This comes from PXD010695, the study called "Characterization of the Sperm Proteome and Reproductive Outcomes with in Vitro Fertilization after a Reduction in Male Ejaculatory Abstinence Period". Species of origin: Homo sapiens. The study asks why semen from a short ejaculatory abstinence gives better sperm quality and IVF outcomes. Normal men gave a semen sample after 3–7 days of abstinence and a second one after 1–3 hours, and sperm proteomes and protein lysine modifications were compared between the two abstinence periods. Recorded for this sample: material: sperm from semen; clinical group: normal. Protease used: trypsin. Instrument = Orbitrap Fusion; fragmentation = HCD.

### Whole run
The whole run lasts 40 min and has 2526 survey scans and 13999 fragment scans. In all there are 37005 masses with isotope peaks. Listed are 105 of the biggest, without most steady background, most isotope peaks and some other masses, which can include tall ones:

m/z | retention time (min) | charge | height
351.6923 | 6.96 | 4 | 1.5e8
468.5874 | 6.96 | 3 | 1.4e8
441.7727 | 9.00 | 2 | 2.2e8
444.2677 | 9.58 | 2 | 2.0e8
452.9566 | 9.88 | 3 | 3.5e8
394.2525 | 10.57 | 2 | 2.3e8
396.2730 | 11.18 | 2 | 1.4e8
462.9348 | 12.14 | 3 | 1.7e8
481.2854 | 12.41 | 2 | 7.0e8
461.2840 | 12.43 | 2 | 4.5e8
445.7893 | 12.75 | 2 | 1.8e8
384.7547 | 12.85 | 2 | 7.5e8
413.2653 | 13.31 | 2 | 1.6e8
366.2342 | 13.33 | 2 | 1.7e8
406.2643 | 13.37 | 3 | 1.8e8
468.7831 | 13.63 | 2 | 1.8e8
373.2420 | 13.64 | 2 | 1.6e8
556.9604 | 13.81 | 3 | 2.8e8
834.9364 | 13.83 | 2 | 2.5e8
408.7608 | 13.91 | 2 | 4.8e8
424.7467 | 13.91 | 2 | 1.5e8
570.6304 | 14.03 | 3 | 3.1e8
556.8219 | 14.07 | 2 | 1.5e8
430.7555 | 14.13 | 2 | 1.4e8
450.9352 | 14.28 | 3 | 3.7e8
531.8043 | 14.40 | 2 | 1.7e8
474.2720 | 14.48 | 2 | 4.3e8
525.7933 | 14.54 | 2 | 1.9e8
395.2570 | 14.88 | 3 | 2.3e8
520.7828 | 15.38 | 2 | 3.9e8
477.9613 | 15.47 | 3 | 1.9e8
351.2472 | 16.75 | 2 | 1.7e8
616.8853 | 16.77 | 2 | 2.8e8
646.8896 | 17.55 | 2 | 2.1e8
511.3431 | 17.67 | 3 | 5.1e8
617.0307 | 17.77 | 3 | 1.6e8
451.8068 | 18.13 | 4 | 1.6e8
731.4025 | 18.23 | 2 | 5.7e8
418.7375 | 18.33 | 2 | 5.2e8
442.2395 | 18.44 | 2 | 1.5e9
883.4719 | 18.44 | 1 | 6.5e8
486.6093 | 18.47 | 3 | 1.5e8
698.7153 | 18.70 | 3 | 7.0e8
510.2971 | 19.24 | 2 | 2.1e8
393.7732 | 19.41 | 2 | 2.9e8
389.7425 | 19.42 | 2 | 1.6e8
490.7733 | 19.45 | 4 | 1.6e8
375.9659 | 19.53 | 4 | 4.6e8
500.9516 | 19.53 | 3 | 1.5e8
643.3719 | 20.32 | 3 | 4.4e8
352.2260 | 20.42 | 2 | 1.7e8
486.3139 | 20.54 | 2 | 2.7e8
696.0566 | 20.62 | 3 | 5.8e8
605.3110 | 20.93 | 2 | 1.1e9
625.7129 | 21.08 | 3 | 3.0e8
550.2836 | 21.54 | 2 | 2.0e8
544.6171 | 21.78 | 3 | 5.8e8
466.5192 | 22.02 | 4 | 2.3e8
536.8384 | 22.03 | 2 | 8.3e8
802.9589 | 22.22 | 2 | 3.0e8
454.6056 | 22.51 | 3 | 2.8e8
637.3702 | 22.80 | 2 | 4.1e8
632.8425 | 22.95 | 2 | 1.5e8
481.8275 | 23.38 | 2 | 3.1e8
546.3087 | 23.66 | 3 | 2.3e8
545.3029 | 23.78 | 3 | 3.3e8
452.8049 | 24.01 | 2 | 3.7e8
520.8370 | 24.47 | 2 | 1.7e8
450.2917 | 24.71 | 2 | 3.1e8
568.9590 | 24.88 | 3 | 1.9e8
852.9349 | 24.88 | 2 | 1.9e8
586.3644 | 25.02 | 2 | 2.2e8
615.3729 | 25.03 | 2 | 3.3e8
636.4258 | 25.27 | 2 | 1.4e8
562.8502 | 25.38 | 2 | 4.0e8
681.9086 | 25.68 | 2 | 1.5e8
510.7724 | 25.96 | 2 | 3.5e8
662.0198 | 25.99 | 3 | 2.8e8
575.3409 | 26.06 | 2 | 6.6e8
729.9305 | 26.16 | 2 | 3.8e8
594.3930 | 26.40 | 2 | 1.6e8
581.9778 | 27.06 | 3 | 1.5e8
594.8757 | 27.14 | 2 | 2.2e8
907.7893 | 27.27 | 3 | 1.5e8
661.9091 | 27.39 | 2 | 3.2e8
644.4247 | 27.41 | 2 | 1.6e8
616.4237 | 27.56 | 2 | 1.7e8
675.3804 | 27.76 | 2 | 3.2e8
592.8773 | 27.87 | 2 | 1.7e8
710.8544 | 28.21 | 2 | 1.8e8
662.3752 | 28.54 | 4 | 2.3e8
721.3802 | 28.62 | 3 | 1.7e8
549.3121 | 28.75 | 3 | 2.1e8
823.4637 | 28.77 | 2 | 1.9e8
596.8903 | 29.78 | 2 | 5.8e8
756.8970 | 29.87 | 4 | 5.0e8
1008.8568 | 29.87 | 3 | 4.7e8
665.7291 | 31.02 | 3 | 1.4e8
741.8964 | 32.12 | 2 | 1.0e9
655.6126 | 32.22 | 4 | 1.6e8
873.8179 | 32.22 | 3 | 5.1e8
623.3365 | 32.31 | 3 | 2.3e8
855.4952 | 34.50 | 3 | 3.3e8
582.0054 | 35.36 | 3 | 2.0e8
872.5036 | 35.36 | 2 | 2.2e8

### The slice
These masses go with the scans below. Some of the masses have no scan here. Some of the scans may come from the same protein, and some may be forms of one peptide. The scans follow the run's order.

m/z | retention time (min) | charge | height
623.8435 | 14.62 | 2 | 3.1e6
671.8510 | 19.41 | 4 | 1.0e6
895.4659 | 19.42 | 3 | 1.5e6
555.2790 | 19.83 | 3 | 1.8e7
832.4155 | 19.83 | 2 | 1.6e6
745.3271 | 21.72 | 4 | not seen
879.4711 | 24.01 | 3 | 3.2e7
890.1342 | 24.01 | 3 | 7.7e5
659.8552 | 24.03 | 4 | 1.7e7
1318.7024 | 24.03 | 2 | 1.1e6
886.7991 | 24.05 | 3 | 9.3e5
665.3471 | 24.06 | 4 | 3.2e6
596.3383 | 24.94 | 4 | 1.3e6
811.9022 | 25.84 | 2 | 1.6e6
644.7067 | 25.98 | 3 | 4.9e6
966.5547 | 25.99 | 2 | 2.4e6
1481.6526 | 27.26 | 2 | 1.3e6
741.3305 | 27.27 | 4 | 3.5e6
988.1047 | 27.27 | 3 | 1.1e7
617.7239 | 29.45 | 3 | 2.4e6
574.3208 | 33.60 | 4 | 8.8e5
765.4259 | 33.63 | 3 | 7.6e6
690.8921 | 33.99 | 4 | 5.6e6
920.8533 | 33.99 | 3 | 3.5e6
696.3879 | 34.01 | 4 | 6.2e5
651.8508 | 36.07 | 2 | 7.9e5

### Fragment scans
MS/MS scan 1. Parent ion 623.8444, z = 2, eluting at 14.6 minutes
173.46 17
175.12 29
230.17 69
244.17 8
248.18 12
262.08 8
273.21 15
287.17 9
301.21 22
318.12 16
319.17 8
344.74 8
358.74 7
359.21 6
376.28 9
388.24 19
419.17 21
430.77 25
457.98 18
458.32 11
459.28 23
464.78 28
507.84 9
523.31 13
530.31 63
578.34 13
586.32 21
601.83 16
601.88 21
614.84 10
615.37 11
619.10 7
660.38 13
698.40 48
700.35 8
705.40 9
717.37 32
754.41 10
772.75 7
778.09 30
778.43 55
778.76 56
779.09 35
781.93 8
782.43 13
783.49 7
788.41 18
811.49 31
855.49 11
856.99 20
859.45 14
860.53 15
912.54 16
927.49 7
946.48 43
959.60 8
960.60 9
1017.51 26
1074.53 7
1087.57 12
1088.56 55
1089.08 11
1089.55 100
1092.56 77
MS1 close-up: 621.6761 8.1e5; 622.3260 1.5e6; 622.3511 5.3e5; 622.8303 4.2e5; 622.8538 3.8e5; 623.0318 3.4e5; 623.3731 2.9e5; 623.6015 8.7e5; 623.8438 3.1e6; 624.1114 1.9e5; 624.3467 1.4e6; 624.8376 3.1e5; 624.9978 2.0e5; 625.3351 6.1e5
Matches: {"[+229.1629]-ASAAPAITC[+57.0215]R": "confident"}
Fragment assignments: 175.12 is y1, 230.17 is intact tag, 273.21 is a1, 301.21 is b1, 318.12 is y2-17, 388.24 is b2, 419.17 is y3-17, 459.28 is b3, 530.31 is b4, 614.84 is p-18(2+), 698.40 is b6, 700.35 is y6-17, 717.37 is y6, 783.49 is a7, 788.41 is y7, 811.49 is b7, 859.45 is y8, 912.54 is b8, 946.48 is y9

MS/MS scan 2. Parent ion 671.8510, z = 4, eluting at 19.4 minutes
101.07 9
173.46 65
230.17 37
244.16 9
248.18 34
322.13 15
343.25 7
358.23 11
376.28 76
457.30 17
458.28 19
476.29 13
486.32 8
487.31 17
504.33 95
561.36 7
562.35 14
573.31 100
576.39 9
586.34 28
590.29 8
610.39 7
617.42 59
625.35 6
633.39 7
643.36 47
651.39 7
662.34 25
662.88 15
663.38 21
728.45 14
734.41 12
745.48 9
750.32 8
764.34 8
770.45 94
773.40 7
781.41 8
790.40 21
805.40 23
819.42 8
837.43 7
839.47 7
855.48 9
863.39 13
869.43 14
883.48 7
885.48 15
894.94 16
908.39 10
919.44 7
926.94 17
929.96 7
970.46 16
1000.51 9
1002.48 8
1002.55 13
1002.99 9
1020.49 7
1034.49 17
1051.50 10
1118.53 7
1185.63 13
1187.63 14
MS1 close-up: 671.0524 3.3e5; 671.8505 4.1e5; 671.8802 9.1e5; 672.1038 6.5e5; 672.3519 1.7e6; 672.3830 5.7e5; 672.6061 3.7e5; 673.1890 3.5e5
Matches: {"[+229.1629]-QVEGM[+15.9949]EDW[+31.9898]K[+229.1629]QDSQLQK[+229.1629]": "probable"}
Fragment assignments: 101.07 is immonium Q, 230.17 is intact tag, 244.16 is y2-17(2+), 358.23 is b1, 376.28 is y1, 457.30 is b2, 486.32 is y2-18, 487.31 is y2-17, 504.33 is y2, 586.34 is b3, 617.42 is y3, 625.35 is b4-18, 643.36 is b4, 728.45 is y4-17, 745.48 is y4, 790.40 is b5, 805.40 is b9(2+), 819.42 is DW[+31.9898]K[+229.1629]Q internal, 869.43 is b10(2+), 883.48 is y10(2+), 919.44 is b6, 926.94 is b11(2+), 970.46 is b12(2+)

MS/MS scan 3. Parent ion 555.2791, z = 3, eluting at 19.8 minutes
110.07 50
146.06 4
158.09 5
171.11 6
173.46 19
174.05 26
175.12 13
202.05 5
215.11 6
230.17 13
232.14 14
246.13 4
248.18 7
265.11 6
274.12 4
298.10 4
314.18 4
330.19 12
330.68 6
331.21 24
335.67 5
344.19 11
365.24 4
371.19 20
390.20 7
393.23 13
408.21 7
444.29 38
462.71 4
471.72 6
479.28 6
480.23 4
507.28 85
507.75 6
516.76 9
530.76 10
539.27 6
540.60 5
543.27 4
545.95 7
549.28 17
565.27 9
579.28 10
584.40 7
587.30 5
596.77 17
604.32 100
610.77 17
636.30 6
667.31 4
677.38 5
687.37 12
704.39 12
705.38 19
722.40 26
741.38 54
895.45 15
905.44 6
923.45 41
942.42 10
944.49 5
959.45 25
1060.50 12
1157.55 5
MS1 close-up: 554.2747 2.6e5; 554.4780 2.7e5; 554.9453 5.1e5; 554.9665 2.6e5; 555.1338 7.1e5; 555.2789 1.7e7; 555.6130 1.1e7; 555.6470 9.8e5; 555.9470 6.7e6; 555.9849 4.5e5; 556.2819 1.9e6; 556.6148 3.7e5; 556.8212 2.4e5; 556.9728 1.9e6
Matches: {"[+229.1629]-YNPTW[+31.9898]HC[+57.0215]IVGR": "probable"}
Fragment assignments: 110.07 is immonium H, 158.09 is y1-17, 175.12 is y1, 215.11 is y2-17, 230.17 is intact tag, 232.14 is y2, 246.13 is C[+57.0215]I-28 internal, 274.12 is C[+57.0215]I internal, 298.10 is HC[+57.0215] internal, 314.18 is y3-17, 331.21 is y3, 365.24 is a1, 371.19 is y6(2+), 393.23 is b1, 444.29 is y4, 471.72 is y7-17(2+), 479.28 is a2, 480.23 is y7(2+), 507.28 is b2, 530.76 is b6(2+), 549.28 is p-18(3+), 579.28 is y9(2+), 604.32 is b3, 610.77 is b7(2+), 636.30 is y10(2+), 667.31 is b8(2+), 677.38 is a4, 687.37 is b4-18, 705.38 is b4, 741.38 is y6, 895.45 is a5, 905.44 is b5-18, 923.45 is b5, 942.42 is y7-17, 959.45 is y7, 1060.50 is b6, 1157.55 is y9

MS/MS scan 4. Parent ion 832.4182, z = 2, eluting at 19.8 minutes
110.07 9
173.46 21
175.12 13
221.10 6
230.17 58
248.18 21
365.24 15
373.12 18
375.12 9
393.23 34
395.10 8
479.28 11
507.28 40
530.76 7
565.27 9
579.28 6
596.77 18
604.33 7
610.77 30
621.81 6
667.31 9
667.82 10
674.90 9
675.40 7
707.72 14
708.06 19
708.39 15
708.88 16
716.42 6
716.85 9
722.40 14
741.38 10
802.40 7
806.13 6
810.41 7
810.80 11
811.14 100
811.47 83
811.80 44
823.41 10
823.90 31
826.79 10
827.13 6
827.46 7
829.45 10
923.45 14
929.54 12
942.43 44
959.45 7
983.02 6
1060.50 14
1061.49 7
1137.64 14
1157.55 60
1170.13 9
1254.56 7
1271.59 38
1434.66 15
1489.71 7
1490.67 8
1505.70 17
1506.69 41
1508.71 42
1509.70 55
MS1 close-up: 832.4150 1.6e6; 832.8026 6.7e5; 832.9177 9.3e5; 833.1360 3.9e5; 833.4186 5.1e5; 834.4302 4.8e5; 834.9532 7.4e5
Same neutral mass as scan 3, at another charge and at about the same time. Recurring here: that scan's b6(2+), b7(2+), b8(2+), y1, y6, y7, y9 and y9(2+).
Matches: {"[+229.1629]-YNPTW[+31.9898]HC[+57.0215]IVGR": "probable"}
Fragment assignments: 110.07 is immonium H, 175.12 is y1, 230.17 is intact tag, 365.24 is a1, 393.23 is b1, 479.28 is a2, 507.28 is b2, 530.76 is b6(2+), 579.28 is y9(2+), 604.33 is b3, 610.77 is b7(2+), 667.31 is b8(2+), 667.82 is b8(2+) iso1, 716.85 is b9(2+), 741.38 is y6, 823.41 is p-18(2+), 823.90 is p-17(2+), 923.45 is b5, 942.43 is y7-17, 959.45 is y7, 1060.50 is b6, 1157.55 is y9, 1254.56 is y10-17, 1271.59 is y10, 1489.71 is b10

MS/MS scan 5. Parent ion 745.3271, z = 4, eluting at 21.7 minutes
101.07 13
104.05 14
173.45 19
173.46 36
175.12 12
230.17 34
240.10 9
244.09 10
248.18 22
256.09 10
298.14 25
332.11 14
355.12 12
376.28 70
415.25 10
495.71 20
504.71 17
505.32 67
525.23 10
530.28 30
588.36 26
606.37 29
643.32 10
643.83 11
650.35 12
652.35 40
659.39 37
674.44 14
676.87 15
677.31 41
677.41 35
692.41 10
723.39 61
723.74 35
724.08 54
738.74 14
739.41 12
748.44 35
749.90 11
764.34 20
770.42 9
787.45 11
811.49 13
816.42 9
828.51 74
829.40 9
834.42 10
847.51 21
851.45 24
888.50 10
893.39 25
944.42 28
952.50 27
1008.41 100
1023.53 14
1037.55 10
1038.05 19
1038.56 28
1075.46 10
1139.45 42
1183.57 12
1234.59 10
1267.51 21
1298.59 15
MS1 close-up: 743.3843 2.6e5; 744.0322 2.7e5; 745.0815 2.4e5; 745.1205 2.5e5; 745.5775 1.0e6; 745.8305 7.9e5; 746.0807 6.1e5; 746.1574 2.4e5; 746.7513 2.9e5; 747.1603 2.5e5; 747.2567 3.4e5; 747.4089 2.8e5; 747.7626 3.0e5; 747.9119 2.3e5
Matches: {"[+229.1629]-NADM[+15.9949]SEDMQQDAVDC[+57.0215]ATQAM[+15.9949]EK[+229.1629]": "confident"}
Fragment assignments: 101.07 is immonium Q, 104.05 is immonium M, 230.17 is intact tag, 244.09 is QD internal, 332.11 is SED internal, 376.28 is y1, 415.25 is b2, 505.32 is y2, 530.28 is b3, 588.36 is y3-64, 652.35 is y3, 659.39 is y4-64, 677.31 is b4, 723.39 is y4, 764.34 is b5, 787.45 is y5-64, 834.42 is y5-17, 851.45 is y5, 888.50 is y6-64, 893.39 is b6, 944.42 is b7-64, 952.50 is y6, 1008.41 is b7, 1023.53 is y7, 1075.46 is b8-64, 1139.45 is b8, 1183.57 is y8, 1234.59 is y9-64, 1267.51 is b9, 1298.59 is y9

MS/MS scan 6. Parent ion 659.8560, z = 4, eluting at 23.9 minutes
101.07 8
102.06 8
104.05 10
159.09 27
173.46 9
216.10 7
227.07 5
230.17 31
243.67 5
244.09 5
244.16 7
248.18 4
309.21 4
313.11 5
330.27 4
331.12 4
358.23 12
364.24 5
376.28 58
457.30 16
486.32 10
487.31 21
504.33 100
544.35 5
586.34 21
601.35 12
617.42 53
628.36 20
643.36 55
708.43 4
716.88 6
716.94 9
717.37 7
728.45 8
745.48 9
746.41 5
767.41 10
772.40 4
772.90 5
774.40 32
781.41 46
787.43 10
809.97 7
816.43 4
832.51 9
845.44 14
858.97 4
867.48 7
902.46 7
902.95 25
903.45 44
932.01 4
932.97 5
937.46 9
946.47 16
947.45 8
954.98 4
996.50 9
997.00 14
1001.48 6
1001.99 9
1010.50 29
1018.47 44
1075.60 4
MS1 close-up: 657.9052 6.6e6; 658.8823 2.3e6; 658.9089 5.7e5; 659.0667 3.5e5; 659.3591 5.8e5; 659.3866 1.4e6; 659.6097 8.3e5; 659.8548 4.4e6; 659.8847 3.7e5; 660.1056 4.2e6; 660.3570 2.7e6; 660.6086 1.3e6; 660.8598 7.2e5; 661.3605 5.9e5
Relative to scan 2, the neutral mass is about 47.98 Da lighter. The peaks in common include scan 2's b1, b2, b3, b4, y1, y2, y3 and y4. Moved by the same mass, divided by the ion's charge: that scan's b9(2+) to 781.41, b10(2+) to 845.44, b11(2+) to 902.95, b12(2+) to 946.47.
Matches: {"[+229.1629]-QVEGMEDWK[+229.1629]QDSQLQK[+229.1629]": "confident"}
Fragment assignments: 101.07 is immonium Q, 102.06 is immonium E, 104.05 is immonium M, 159.09 is immonium W, 216.10 is SQ internal, 230.17 is intact tag, 244.09 is QD internal, 244.16 is y2-17(2+), 309.21 is y3(2+), 313.11 is QDS-18 internal, 331.12 is QDS internal, 358.23 is b1, 376.28 is y1, 457.30 is b2, 486.32 is y2-18, 487.31 is y2-17, 504.33 is y2, 544.35 is WK[+229.1629] internal, 586.34 is b3, 601.35 is K[+229.1629]QD internal, 617.42 is y3, 643.36 is b4, 728.45 is y4-17, 745.48 is y4, 746.41 is a5, 772.40 is b9-18(2+), 772.90 is b9-18(2+) iso1, 774.40 is b5, 781.41 is b9(2+), 787.43 is DWK[+229.1629]Q internal, 809.97 is y9(2+), 832.51 is y5, 845.44 is b10(2+), 858.97 is y10-17(2+), 867.48 is y10(2+), 902.95 is b11(2+), 903.45 is b6, 932.01 is y11(2+), 937.46 is b12-18(2+), 946.47 is b12(2+), 1001.48 is b13-18(2+), 1001.99 is b13-17(2+), 1010.50 is b13(2+), 1018.47 is b7, 1075.60 is y7

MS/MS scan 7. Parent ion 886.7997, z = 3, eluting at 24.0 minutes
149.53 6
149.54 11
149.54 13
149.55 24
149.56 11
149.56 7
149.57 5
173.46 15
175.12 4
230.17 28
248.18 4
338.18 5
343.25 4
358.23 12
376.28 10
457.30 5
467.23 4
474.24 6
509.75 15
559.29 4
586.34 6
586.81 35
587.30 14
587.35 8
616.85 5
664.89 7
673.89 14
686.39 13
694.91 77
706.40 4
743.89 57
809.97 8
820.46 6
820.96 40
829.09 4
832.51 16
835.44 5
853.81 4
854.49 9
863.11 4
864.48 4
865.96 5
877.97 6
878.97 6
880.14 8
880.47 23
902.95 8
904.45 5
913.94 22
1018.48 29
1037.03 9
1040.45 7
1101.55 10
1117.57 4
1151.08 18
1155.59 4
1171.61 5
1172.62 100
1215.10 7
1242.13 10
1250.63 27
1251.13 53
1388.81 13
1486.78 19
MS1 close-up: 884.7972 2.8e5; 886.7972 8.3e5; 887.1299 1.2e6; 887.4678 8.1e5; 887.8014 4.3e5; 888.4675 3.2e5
Matches: {"[+229.1629]-QVEGMEDWK[+229.1629]QDSQLQK[+229.1629] + a sodium ion in place of a proton (+21.982 Da) (site open)": "possible"}
Fragment assignments: 230.17 is intact tag, 358.23 is b1, 376.28 is y1, 457.30 is b2, 586.34 is b3, 809.97 is y9(2+), 832.51 is y5, 913.94 is b11(2+), 1037.03 is y13(2+), 1040.45 is b7, 1101.55 is y14(2+), 1151.08 is y15(2+)

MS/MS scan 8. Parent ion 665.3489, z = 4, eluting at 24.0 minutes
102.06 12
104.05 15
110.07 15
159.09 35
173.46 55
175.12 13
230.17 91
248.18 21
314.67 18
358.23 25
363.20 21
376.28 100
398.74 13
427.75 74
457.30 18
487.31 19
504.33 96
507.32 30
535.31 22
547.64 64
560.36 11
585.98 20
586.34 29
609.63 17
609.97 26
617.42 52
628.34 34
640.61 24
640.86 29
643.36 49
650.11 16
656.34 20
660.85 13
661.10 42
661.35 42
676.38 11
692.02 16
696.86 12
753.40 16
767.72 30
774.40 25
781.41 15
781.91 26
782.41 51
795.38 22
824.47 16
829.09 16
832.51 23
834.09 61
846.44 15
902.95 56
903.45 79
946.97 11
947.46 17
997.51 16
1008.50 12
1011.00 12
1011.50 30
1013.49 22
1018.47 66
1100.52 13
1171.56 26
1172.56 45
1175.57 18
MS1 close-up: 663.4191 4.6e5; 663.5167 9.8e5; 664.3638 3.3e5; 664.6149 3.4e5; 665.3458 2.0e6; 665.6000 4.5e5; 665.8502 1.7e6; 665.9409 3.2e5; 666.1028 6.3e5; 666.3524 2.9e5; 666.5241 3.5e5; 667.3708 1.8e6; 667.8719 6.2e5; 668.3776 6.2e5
Compared with scan 6, the neutral mass is about 21.97 Da heavier. Recurring here: scan 6's b5, b6, b7, b9(2+), y1, y2, y3 and y5.
Matches: {"[+229.1629]-QVEGMEDWK[+229.1629]QDSQLQK[+229.1629], carrying a sodium ion in place of a proton (+21.982 Da) at an undetermined site": "probable"}
Fragment assignments: 102.06 is immonium E, 104.05 is immonium M, 159.09 is immonium W, 230.17 is intact tag, 358.23 is b1, 376.28 is y1, 457.30 is b2, 487.31 is y2-17, 504.33 is y2, 547.64 is y9(3+), 585.98 is y10(3+), 586.34 is b3, 617.42 is y3, 643.36 is b4, 660.85 is p-18(4+), 661.10 is p-17(4+), 661.35 is p-17(4+) iso1, 767.72 is y15(3+), 774.40 is b5, 781.41 is b9(2+), 781.91 is b9(2+) iso1, 832.51 is y5, 903.45 is b6, 1018.47 is b7

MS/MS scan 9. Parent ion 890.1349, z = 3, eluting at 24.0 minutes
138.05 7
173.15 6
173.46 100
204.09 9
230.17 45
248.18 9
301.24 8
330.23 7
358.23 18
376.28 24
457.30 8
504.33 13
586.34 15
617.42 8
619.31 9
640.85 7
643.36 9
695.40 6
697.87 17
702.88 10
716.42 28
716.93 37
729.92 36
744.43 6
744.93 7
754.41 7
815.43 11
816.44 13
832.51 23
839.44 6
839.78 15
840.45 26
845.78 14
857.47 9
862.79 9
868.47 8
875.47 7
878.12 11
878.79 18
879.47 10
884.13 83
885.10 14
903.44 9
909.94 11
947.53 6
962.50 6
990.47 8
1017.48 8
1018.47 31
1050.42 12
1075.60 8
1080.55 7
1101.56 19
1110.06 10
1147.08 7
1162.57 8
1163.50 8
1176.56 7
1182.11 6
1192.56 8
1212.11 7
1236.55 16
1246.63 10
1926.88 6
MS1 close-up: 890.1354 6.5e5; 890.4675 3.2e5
Relative to scan 2, this peptide measures about 15.99 Da lighter. Recurring here: that scan's b1, b2, b3, b4, y1, y2 and y3. Shifted by that mass: scan 2's b6 to 903.44.
Matches: {"[+229.1629]-QVEGMEDW[+31.9898]K[+229.1629]QDSQLQK[+229.1629]": "probable"}
Fragment assignments: 230.17 is intact tag, 330.23 is a1, 358.23 is b1, 376.28 is y1, 457.30 is b2, 504.33 is y2, 586.34 is b3, 617.42 is y3, 643.36 is b4, 716.93 is y8(2+), 832.51 is y5, 884.13 is p-18(3+), 903.44 is b6, 909.94 is b11-18(2+), 947.53 is y6, 990.47 is a7, 1017.48 is b13-18(2+), 1018.47 is b7, 1075.60 is y7

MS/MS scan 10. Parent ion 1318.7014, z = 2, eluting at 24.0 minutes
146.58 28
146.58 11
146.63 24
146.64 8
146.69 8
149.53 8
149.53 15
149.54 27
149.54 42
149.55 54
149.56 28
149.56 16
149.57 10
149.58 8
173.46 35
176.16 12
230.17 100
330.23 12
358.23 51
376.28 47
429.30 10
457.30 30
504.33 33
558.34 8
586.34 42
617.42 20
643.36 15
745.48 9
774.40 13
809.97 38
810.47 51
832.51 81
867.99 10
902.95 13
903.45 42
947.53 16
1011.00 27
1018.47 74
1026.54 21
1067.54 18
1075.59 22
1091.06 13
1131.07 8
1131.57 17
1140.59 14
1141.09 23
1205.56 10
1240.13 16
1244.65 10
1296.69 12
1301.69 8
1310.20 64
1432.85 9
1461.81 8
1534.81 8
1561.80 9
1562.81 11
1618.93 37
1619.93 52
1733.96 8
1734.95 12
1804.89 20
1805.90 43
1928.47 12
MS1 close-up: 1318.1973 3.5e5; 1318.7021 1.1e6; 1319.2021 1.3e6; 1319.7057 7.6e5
The same neutral mass as scan 6, in a different charge state and at about the same time. Shared peaks include scan 6's b11(2+), y1, y2, y3, y4, y5, y7 and y9(2+).
Matches: {"[+229.1629]-QVEGMEDWK[+229.1629]QDSQLQK[+229.1629]": "confident"}
Fragment assignments: 230.17 is intact tag, 330.23 is a1, 358.23 is b1, 376.28 is y1, 429.30 is a2, 457.30 is b2, 504.33 is y2, 558.34 is a3, 586.34 is b3, 617.42 is y3, 643.36 is b4, 745.48 is y4, 774.40 is b5, 809.97 is y9(2+), 810.47 is y9(2+) iso1, 832.51 is y5, 902.95 is b11(2+), 903.45 is b6, 947.53 is y6, 1018.47 is b7, 1075.59 is y7, 1131.07 is b15(2+), 1131.57 is y15-17(2+), 1310.20 is p-17(2+), 1432.85 is y8, 1561.80 is b9, 1562.81 is b9 iso1, 1618.93 is y9, 1619.93 is y9 iso1, 1733.96 is y10, 1734.95 is y10 iso1, 1804.89 is b11

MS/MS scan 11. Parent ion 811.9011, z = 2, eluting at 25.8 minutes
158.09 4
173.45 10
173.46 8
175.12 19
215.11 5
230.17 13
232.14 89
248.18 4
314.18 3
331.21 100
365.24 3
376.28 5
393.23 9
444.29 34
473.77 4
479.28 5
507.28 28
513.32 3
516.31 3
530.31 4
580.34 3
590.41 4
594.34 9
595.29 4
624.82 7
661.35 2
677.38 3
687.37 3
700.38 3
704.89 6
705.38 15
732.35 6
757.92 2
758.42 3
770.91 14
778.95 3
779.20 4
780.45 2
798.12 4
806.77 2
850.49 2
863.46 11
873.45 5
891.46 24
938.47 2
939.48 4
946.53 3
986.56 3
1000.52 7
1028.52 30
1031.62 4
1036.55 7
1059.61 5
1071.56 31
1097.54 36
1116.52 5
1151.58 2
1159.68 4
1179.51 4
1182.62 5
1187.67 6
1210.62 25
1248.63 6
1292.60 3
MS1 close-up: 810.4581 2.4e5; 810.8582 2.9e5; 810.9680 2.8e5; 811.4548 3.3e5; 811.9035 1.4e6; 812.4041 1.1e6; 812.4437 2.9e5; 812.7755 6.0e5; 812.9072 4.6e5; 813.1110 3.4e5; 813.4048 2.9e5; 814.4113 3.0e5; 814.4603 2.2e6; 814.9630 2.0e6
Relative to scan 3, this peptide measures about 41.03 Da lighter. The peaks in common include that scan's b1, b2, b4, y1, y2, y3 and y4. Shifted by that mass: that scan's y9 to 1116.52.
Matches: {"[+229.1629]-YNPTWHC[+47.9847]IVGR": "probable"}
Fragment assignments: 158.09 is y1-17, 175.12 is y1, 215.11 is y2-17, 230.17 is intact tag, 232.14 is y2, 314.18 is y3-17, 331.21 is y3, 365.24 is a1, 393.23 is b1, 444.29 is y4, 479.28 is a2, 507.28 is b2, 595.29 is y5, 677.38 is a4, 687.37 is b4-18, 705.38 is b4, 732.35 is y6, 863.46 is a5, 873.45 is b5-18, 891.46 is b5, 1000.52 is a6, 1028.52 is b6, 1116.52 is y9, 1179.51 is b7, 1292.60 is b8

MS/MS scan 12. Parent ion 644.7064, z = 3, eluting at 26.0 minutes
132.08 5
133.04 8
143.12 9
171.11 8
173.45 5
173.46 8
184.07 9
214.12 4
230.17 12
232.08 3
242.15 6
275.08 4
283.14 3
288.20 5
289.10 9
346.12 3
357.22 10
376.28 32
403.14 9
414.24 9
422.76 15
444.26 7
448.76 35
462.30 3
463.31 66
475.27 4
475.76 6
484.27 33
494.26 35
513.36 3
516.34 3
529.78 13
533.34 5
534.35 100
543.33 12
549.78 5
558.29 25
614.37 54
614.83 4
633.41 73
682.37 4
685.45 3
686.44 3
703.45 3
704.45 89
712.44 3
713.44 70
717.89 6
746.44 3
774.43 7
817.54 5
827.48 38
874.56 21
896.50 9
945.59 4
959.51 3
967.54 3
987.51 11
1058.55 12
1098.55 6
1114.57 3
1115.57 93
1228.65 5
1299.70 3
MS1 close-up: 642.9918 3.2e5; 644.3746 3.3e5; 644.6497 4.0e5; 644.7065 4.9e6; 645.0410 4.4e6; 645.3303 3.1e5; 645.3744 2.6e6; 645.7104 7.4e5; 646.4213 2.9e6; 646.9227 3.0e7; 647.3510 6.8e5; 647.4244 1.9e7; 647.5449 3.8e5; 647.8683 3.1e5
Matches: {"[+229.1629]-VDVAVNC[+57.0215]AGIAVASK[+229.1629]": "confident"}
Fragment assignments: 133.04 is immonium C(cam), 143.12 is VA-28 internal, 171.11 is VA internal, 214.12 is VN internal, 230.17 is intact tag, 232.08 is C[+57.0215]A internal, 242.15 is AGI internal, 275.08 is NC[+57.0215] internal, 289.10 is C[+57.0215]AG internal, 346.12 is NC[+57.0215]A internal, 376.28 is y1, 403.14 is NC[+57.0215]AG internal, 444.26 is b2, 463.31 is y2, 516.34 is y3-18, 534.35 is y3, 543.33 is b3, 614.37 is b4, 633.41 is y4, 685.45 is a5, 686.44 is y5-18, 704.45 is y5, 713.44 is b5, 817.54 is y6, 827.48 is b6, 874.56 is y7, 945.59 is y8, 987.51 is b7, 1058.55 is b8, 1098.55 is b9-17, 1115.57 is b9, 1228.65 is b10, 1299.70 is b11

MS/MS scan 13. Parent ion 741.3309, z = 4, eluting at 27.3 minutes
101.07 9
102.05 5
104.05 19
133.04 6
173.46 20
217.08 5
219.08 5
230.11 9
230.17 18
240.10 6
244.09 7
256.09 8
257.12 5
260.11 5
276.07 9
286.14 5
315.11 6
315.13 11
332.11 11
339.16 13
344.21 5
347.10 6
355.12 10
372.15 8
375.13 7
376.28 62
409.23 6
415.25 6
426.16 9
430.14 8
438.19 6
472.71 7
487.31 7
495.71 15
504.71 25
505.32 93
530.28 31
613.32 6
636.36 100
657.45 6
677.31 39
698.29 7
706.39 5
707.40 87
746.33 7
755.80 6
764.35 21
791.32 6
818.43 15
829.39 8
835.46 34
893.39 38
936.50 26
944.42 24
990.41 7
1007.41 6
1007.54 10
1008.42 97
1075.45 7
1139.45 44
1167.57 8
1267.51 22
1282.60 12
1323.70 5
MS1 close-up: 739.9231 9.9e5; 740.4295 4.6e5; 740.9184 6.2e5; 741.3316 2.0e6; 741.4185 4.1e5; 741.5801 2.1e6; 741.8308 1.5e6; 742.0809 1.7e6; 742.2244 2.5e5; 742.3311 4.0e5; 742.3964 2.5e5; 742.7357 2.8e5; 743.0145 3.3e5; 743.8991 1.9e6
Against scan 5, the neutral mass is about 15.98 Da lighter. The peaks in common include scan 5's b4, b5, b6, b7, b8, b9, y1 and y2. Shifted by that mass: scan 5's y3 to 636.36, y4 to 707.40, y5 to 835.46, y6 to 936.50, y7 to 1007.54.
Matches: {"[+229.1629]-NADM[+15.9949]SEDMQQDAVDC[+57.0215]ATQAMEK[+229.1629]": "confident"}
Fragment assignments: 101.07 is immonium Q, 102.05 is immonium E, 104.05 is immonium M, 133.04 is immonium C(cam), 217.08 is SE internal, 230.11 is TQ internal, 230.17 is intact tag, 244.09 is QD internal, 257.12 is QQ internal, 260.11 is MQ internal, 276.07 is DC[+57.0215] internal, 286.14 is DAV internal, 315.13 is QDA internal, 332.11 is SED internal, 344.21 is b1, 347.10 is DC[+57.0215]A internal, 372.15 is QQD internal, 375.13 is DMQ internal, 376.28 is y1, 409.23 is y5-18(2+), 415.25 is b2, 487.31 is y2-18, 505.32 is y2, 530.28 is b3, 613.32 is b4-64, 636.36 is y3, 677.31 is b4, 707.40 is y4, 746.33 is b5-18, 764.35 is b5, 818.43 is y5-17, 829.39 is b6-64, 835.46 is y5, 893.39 is b6, 936.50 is y6, 944.42 is b7-64, 990.41 is b7-18, 1007.54 is y7, 1008.42 is b7, 1075.45 is b8-64, 1139.45 is b8, 1167.57 is y8, 1267.51 is b9, 1282.60 is y9

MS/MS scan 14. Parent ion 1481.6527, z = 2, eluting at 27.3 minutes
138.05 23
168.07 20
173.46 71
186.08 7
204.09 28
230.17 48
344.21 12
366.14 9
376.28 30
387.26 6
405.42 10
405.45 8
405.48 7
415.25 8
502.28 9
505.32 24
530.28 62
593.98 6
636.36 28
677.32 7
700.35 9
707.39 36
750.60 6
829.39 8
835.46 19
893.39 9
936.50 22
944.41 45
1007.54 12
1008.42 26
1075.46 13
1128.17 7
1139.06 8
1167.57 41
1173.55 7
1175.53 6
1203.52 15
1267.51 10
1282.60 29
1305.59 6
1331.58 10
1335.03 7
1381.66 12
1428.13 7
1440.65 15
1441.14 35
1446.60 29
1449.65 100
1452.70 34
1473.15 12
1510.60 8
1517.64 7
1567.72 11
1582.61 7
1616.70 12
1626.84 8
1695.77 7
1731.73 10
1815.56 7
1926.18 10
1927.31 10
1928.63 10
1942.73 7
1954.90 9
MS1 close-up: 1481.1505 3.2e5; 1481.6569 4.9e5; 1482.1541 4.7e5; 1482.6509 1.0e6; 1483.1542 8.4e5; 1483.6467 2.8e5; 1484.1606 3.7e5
Same neutral mass as scan 13, at another charge and at about the same time. The peaks in common include scan 13's y2, y3, y4, y5, y6, y7, y8 and y9.
Matches: {"[+229.1629]-NADM[+15.9949]SEDMQQDAVDC[+57.0215]ATQAMEK[+229.1629]": "confident"}
Fragment assignments: 230.17 is intact tag, 344.21 is b1, 376.28 is y1, 387.26 is a2, 415.25 is b2, 502.28 is a3, 505.32 is y2, 530.28 is b3, 636.36 is y3, 677.32 is b4, 700.35 is b5-64, 707.39 is y4, 829.39 is b6-64, 835.46 is y5, 893.39 is b6, 936.50 is y6, 944.41 is b7-64, 1007.54 is y7, 1008.42 is b7, 1075.46 is b8-64, 1167.57 is y8, 1203.52 is b9-64, 1267.51 is b9, 1282.60 is y9, 1331.58 is b10-64, 1381.66 is y10, 1446.60 is b11-64, 1449.65 is p-64(2+), 1452.70 is y11, 1473.15 is p-17(2+), 1510.60 is b11, 1517.64 is b12-64, 1567.72 is y12, 1616.70 is b13-64, 1695.77 is y13, 1731.73 is b14-64, 1954.90 is y15

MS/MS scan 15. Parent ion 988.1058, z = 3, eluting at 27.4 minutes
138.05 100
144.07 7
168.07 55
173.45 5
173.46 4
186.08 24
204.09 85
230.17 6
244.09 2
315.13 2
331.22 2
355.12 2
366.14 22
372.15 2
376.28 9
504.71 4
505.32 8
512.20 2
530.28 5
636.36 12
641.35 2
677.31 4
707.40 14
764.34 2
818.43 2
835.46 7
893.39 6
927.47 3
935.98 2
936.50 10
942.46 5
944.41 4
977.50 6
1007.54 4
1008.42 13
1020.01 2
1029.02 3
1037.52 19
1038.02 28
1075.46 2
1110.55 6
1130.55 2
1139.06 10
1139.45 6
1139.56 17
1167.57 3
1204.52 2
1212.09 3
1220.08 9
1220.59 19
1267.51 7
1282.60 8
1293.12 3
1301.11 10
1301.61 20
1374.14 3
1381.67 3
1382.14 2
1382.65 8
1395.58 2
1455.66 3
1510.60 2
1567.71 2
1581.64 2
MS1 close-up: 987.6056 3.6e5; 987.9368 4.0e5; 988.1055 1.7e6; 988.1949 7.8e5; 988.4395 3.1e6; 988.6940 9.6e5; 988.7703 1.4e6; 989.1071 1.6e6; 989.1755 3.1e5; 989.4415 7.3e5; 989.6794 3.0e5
Same neutral mass as scan 13, in a different charge state and at about the same time. Recurring here: scan 13's y2, y3, y4, y5, y6, y7, y8 and y9.
Matches: {"[+229.1629]-NADM[+15.9949]SEDMQQDAVDC[+57.0215]ATQAMEK[+229.1629]": "confident"}
Fragment assignments: 230.17 is intact tag, 376.28 is y1, 505.32 is y2, 530.28 is b3, 636.36 is y3, 677.31 is b4, 707.40 is y4, 764.34 is b5, 818.43 is y5-17, 835.46 is y5, 893.39 is b6, 936.50 is y6, 944.41 is b7-64, 1007.54 is y7, 1008.42 is b7, 1075.46 is b8-64, 1139.45 is b8, 1167.57 is y8, 1267.51 is b9, 1282.60 is y9, 1381.67 is y10, 1395.58 is b10, 1510.60 is b11, 1581.64 is b12

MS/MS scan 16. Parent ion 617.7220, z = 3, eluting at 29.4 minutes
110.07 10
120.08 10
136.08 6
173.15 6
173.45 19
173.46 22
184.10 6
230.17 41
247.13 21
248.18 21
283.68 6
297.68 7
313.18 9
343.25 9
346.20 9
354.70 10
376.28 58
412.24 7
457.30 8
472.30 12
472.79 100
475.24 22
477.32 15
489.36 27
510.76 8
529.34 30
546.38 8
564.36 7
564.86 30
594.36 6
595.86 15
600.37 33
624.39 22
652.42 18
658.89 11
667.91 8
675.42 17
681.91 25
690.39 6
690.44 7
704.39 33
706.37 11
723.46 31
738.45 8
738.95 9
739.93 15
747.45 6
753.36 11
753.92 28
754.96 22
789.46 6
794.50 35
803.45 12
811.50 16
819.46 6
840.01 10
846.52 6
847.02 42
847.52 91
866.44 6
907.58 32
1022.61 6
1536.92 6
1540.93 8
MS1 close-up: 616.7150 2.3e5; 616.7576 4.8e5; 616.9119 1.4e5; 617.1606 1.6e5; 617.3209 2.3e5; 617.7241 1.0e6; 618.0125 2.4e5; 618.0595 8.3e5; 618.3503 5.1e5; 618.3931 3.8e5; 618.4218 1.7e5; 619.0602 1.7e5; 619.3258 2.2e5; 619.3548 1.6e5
Matches: {"[+229.1629]-IEK[+229.1629]DIAAYIK[+229.1629]": "confident"}
Fragment assignments: 136.08 is immonium Y, 230.17 is intact tag, 343.25 is b1, 376.28 is y1, 472.30 is b2, 472.79 is b4(2+), 489.36 is y2, 529.34 is b5(2+), 564.86 is b6(2+), 600.37 is b7(2+), 652.42 is y3, 681.91 is b8(2+), 690.44 is y8(2+), 723.46 is y4, 738.45 is b9(2+), 738.95 is b9(2+) iso1, 754.96 is y9(2+), 794.50 is y5, 907.58 is y6, 1022.61 is y7

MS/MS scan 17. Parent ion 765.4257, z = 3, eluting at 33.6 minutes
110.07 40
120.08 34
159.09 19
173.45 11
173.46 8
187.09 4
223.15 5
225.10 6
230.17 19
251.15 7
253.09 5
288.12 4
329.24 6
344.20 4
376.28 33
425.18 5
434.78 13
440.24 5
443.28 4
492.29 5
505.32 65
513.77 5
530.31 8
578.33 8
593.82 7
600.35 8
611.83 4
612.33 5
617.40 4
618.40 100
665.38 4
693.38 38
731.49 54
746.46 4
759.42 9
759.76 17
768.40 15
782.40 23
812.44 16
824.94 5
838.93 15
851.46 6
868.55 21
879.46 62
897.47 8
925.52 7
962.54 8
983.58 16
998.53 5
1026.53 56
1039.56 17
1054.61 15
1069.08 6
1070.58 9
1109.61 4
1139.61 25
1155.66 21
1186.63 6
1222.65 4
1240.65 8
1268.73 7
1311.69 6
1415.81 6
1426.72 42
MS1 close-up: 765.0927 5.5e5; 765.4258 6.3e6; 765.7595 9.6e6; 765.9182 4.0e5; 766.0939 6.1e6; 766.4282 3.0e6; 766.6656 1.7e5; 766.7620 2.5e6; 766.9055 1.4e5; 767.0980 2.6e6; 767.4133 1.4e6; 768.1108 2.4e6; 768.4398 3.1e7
Matches: {"[+229.1629]-VNSYWFITADHLIEK[+229.1629]": "confident"}
Fragment assignments: 110.07 is immonium H, 120.08 is immonium F, 159.09 is immonium W, 223.15 is HL-28 internal, 225.10 is DH-28 internal, 230.17 is intact tag, 251.15 is HL internal, 253.09 is DH internal, 288.12 is TAD internal, 329.24 is b1, 376.28 is y1, 425.18 is TADH internal, 434.78 is y5(2+), 443.28 is b2, 492.29 is y6(2+), 505.32 is y2, 530.31 is b3, 578.33 is y8(2+), 618.40 is y3, 665.38 is a4, 693.38 is b4, 731.49 is y4, 759.42 is p-18(3+), 759.76 is p-18(3+) iso1, 782.40 is b11(2+), 838.93 is b12(2+), 851.46 is a5, 868.55 is y5, 879.46 is b5, 983.58 is y6, 998.53 is a6, 1026.53 is b6, 1054.61 is y7, 1139.61 is b7, 1155.66 is y8, 1222.65 is b8-18, 1240.65 is b8, 1268.73 is y9, 1311.69 is b9, 1415.81 is y10, 1426.72 is b10

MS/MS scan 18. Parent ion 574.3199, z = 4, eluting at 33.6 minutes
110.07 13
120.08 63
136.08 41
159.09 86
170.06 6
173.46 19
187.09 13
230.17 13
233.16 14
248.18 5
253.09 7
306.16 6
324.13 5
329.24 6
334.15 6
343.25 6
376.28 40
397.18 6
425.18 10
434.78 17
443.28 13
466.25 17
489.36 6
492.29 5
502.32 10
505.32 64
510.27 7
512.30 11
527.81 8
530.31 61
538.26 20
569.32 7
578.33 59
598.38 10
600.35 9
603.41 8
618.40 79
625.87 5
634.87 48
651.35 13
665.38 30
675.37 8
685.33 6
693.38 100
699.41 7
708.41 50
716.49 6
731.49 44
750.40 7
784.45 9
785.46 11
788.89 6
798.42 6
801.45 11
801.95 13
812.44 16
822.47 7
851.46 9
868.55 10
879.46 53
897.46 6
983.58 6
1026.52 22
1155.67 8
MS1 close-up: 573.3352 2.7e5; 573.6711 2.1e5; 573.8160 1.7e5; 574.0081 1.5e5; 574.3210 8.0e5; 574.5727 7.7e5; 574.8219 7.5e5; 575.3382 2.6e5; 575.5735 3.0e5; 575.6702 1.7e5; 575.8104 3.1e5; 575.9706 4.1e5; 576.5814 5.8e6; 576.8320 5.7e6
Same neutral mass as scan 17, in a different charge state and at about the same time. Recurring here: that scan's y3, y4, y5, y5(2+), y6, y6(2+), y8 and y8(2+).
Matches: {"[+229.1629]-VNSYWFITADHLIEK[+229.1629]": "confident"}
Fragment assignments: 110.07 is immonium H, 120.08 is immonium F, 136.08 is immonium Y, 159.09 is immonium W, 230.17 is intact tag, 253.09 is DH internal, 306.16 is WF-28 internal, 324.13 is ADH internal, 329.24 is b1, 334.15 is WF internal, 376.28 is y1, 425.18 is TADH internal, 434.78 is y5(2+), 443.28 is b2, 492.29 is y6(2+), 502.32 is a3, 505.32 is y2, 512.30 is b3-18, 527.81 is y7(2+), 530.31 is b3, 569.32 is y8-18(2+), 578.33 is y8(2+), 618.40 is y3, 625.87 is y9-18(2+), 634.87 is y9(2+), 665.38 is a4, 675.37 is b4-18, 693.38 is b4, 699.41 is y10-18(2+), 708.41 is y10(2+), 731.49 is y4, 801.45 is y11(2+), 801.95 is y11(2+) iso1, 851.46 is a5, 868.55 is y5, 879.46 is b5, 983.58 is y6, 1026.52 is b6, 1155.67 is y8

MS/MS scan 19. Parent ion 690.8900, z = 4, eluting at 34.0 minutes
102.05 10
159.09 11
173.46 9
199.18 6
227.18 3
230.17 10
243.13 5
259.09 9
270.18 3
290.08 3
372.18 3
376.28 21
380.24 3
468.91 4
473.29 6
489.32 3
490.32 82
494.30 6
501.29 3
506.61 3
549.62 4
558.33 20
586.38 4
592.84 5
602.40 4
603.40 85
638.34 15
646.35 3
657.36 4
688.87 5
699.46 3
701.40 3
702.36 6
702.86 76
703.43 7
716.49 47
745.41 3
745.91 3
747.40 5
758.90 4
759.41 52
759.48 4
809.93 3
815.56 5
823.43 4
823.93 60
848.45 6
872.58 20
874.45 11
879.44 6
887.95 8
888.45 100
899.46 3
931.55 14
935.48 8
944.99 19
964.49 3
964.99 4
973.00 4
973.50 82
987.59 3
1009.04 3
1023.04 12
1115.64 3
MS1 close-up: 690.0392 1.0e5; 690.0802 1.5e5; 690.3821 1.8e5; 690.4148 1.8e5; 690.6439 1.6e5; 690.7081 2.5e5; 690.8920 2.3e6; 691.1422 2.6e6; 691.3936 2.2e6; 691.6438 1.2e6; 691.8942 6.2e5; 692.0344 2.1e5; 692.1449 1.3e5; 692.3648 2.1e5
Matches: {"[+229.1629]-K[+229.1629]GDEVQC[+57.0215]EIEELGVIINK[+229.1629]": "confident"}
Fragment assignments: 102.05 is immonium E, 199.18 is II-28 internal, 227.18 is II internal, 230.17 is intact tag, 243.13 is EI internal, 259.09 is EE internal, 270.18 is LGV internal, 290.08 is C[+57.0215]E internal, 372.18 is EIE internal, 376.28 is y1, 380.24 is b3(2+), 473.29 is y2-17, 490.32 is y2, 494.30 is b5(2+), 558.33 is b6(2+), 586.38 is y3-17, 603.40 is y3, 638.34 is b7(2+), 699.46 is y4-17, 702.86 is b8(2+), 716.49 is y4, 759.41 is b9(2+), 759.48 is b3, 815.56 is y5, 823.93 is b10(2+), 872.58 is y6, 879.44 is b11-18(2+), 888.45 is b11(2+), 944.99 is b12(2+), 964.49 is b13-18(2+), 964.99 is b13-17(2+), 973.50 is b13(2+), 987.59 is b5, 1023.04 is b14(2+), 1115.64 is b6

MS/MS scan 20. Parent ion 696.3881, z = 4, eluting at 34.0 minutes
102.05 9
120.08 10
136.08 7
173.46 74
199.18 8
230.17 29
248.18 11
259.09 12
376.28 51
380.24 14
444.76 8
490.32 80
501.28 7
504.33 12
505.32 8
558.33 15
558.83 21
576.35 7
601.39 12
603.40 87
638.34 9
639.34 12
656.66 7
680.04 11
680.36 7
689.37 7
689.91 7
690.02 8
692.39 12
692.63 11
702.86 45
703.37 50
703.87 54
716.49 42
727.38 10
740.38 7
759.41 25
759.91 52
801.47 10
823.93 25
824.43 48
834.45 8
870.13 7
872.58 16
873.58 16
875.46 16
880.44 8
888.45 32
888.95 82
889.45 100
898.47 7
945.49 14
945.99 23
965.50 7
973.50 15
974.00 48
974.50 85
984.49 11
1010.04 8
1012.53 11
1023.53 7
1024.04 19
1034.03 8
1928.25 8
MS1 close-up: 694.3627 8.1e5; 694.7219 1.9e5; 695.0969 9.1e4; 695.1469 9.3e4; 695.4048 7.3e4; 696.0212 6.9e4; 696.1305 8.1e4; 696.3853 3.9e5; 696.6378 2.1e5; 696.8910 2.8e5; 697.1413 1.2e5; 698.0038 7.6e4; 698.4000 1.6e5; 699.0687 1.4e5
Matches: no reliable match

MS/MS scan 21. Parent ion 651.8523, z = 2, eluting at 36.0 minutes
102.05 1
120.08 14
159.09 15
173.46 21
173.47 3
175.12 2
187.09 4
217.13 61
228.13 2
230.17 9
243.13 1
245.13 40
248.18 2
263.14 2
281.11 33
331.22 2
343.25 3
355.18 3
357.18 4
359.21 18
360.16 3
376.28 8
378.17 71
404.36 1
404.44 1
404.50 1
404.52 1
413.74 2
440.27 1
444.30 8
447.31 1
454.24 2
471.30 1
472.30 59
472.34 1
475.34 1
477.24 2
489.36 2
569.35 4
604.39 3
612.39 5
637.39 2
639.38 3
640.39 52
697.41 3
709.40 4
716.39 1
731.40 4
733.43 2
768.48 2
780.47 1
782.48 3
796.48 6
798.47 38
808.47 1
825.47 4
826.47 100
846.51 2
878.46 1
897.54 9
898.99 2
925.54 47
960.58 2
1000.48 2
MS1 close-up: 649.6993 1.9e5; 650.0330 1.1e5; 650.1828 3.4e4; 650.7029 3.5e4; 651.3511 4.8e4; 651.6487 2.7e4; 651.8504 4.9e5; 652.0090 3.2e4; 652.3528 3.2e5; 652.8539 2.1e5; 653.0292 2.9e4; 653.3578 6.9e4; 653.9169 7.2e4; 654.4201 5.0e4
Matches: {"[+229.1629]-EIPAWVPFD": "confident"}
Fragment assignments: 102.05 is immonium E, 120.08 is immonium F, 159.09 is immonium W, 217.13 is PF-28 internal, 230.17 is intact tag, 245.13 is PF internal, 281.11 is y2, 331.22 is a1, 355.18 is PAW internal, 359.21 is b1, 360.16 is y3-18, 378.17 is y3, 444.30 is a2, 454.24 is PAWV internal, 472.30 is b2, 477.24 is y4, 569.35 is b3, 612.39 is a4, 640.39 is b4, 798.47 is a5, 826.47 is b5, 897.54 is a6, 925.54 is b6

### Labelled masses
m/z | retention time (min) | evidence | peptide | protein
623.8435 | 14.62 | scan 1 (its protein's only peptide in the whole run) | [+229.1629]-ASAAPAITC[+57.0215]R | PSMF1 (rests on one peptide)
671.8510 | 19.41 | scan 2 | [+229.1629]-QVEGM[+15.9949]EDW[+31.9898]K[+229.1629]QDSQLQK[+229.1629] | AZGP1
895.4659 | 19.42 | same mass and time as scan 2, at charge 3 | [+229.1629]-QVEGM[+15.9949]EDW[+31.9898]K[+229.1629]QDSQLQK[+229.1629] | AZGP1
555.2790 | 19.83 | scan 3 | [+229.1629]-YNPTW[+31.9898]HC[+57.0215]IVGR | DYNLL2 (or a close relative)
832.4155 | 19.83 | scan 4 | [+229.1629]-YNPTW[+31.9898]HC[+57.0215]IVGR | DYNLL2 (or a close relative)
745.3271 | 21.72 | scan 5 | [+229.1629]-NADM[+15.9949]SEDMQQDAVDC[+57.0215]ATQAM[+15.9949]EK[+229.1629] | DYNLL2
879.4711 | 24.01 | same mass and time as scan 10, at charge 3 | [+229.1629]-QVEGMEDWK[+229.1629]QDSQLQK[+229.1629] | AZGP1
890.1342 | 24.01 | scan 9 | [+229.1629]-QVEGMEDW[+31.9898]K[+229.1629]QDSQLQK[+229.1629] | AZGP1
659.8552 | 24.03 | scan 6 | [+229.1629]-QVEGMEDWK[+229.1629]QDSQLQK[+229.1629] | AZGP1
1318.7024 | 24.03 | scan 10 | [+229.1629]-QVEGMEDWK[+229.1629]QDSQLQK[+229.1629] | AZGP1
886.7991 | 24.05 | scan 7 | [+229.1629]-QVEGMEDWK[+229.1629]QDSQLQK[+229.1629] with a sodium ion in place of a proton (+21.982 Da); the site is not settled (only a guess) | AZGP1, if the peptide is right
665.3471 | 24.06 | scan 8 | [+229.1629]-QVEGMEDWK[+229.1629]QDSQLQK[+229.1629] with a sodium ion in place of a proton (+21.982 Da) (unlocalised) | AZGP1
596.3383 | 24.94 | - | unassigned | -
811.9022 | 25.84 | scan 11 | [+229.1629]-YNPTWHC[+47.9847]IVGR | DYNLL2 (or a close relative)
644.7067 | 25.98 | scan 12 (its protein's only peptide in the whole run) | [+229.1629]-VDVAVNC[+57.0215]AGIAVASK[+229.1629] | HSD17B10 (rests on one peptide)
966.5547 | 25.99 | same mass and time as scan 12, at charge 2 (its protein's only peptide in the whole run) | [+229.1629]-VDVAVNC[+57.0215]AGIAVASK[+229.1629] | HSD17B10 (rests on one peptide)
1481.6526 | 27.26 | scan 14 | [+229.1629]-NADM[+15.9949]SEDMQQDAVDC[+57.0215]ATQAMEK[+229.1629] | DYNLL2
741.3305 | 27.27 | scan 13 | [+229.1629]-NADM[+15.9949]SEDMQQDAVDC[+57.0215]ATQAMEK[+229.1629] | DYNLL2
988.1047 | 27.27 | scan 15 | [+229.1629]-NADM[+15.9949]SEDMQQDAVDC[+57.0215]ATQAMEK[+229.1629] | DYNLL2
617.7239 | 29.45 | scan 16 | [+229.1629]-IEK[+229.1629]DIAAYIK[+229.1629] | DYNLL2
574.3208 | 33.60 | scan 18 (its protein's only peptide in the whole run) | [+229.1629]-VNSYWFITADHLIEK[+229.1629] | HINT3 (rests on one peptide)
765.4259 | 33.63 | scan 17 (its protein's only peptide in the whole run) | [+229.1629]-VNSYWFITADHLIEK[+229.1629] | HINT3 (rests on one peptide)
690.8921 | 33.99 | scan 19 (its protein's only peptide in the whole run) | [+229.1629]-K[+229.1629]GDEVQC[+57.0215]EIEELGVIINK[+229.1629] | FAHD2B (or a close relative) (rests on one peptide)
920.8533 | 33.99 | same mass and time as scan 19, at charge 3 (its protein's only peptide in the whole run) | [+229.1629]-K[+229.1629]GDEVQC[+57.0215]EIEELGVIINK[+229.1629] | FAHD2B (or a close relative) (rests on one peptide)
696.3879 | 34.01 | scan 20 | unassigned | -
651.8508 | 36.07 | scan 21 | [+229.1629]-EIPAWVPFD | AZGP1

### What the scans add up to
- Scans 2, 6, 8, 9, 10 and 21: 2 peptides of Zinc-alpha-2-glycoprotein (AZGP1, P25311). These scans cover residues 76-91 and 150-158 of its 298 residues. Scan 7 may belong here too.
- Scans 3, 4, 5, 11, 13, 14, 15 and 16: 3 peptides of Dynein light chain 2, cytoplasmic (DYNLL2, Q96FJ2). These scans cover residues 10-31, 34-43 and 50-60 of its 89 residues. 1 of the peptides could also come from a close relative.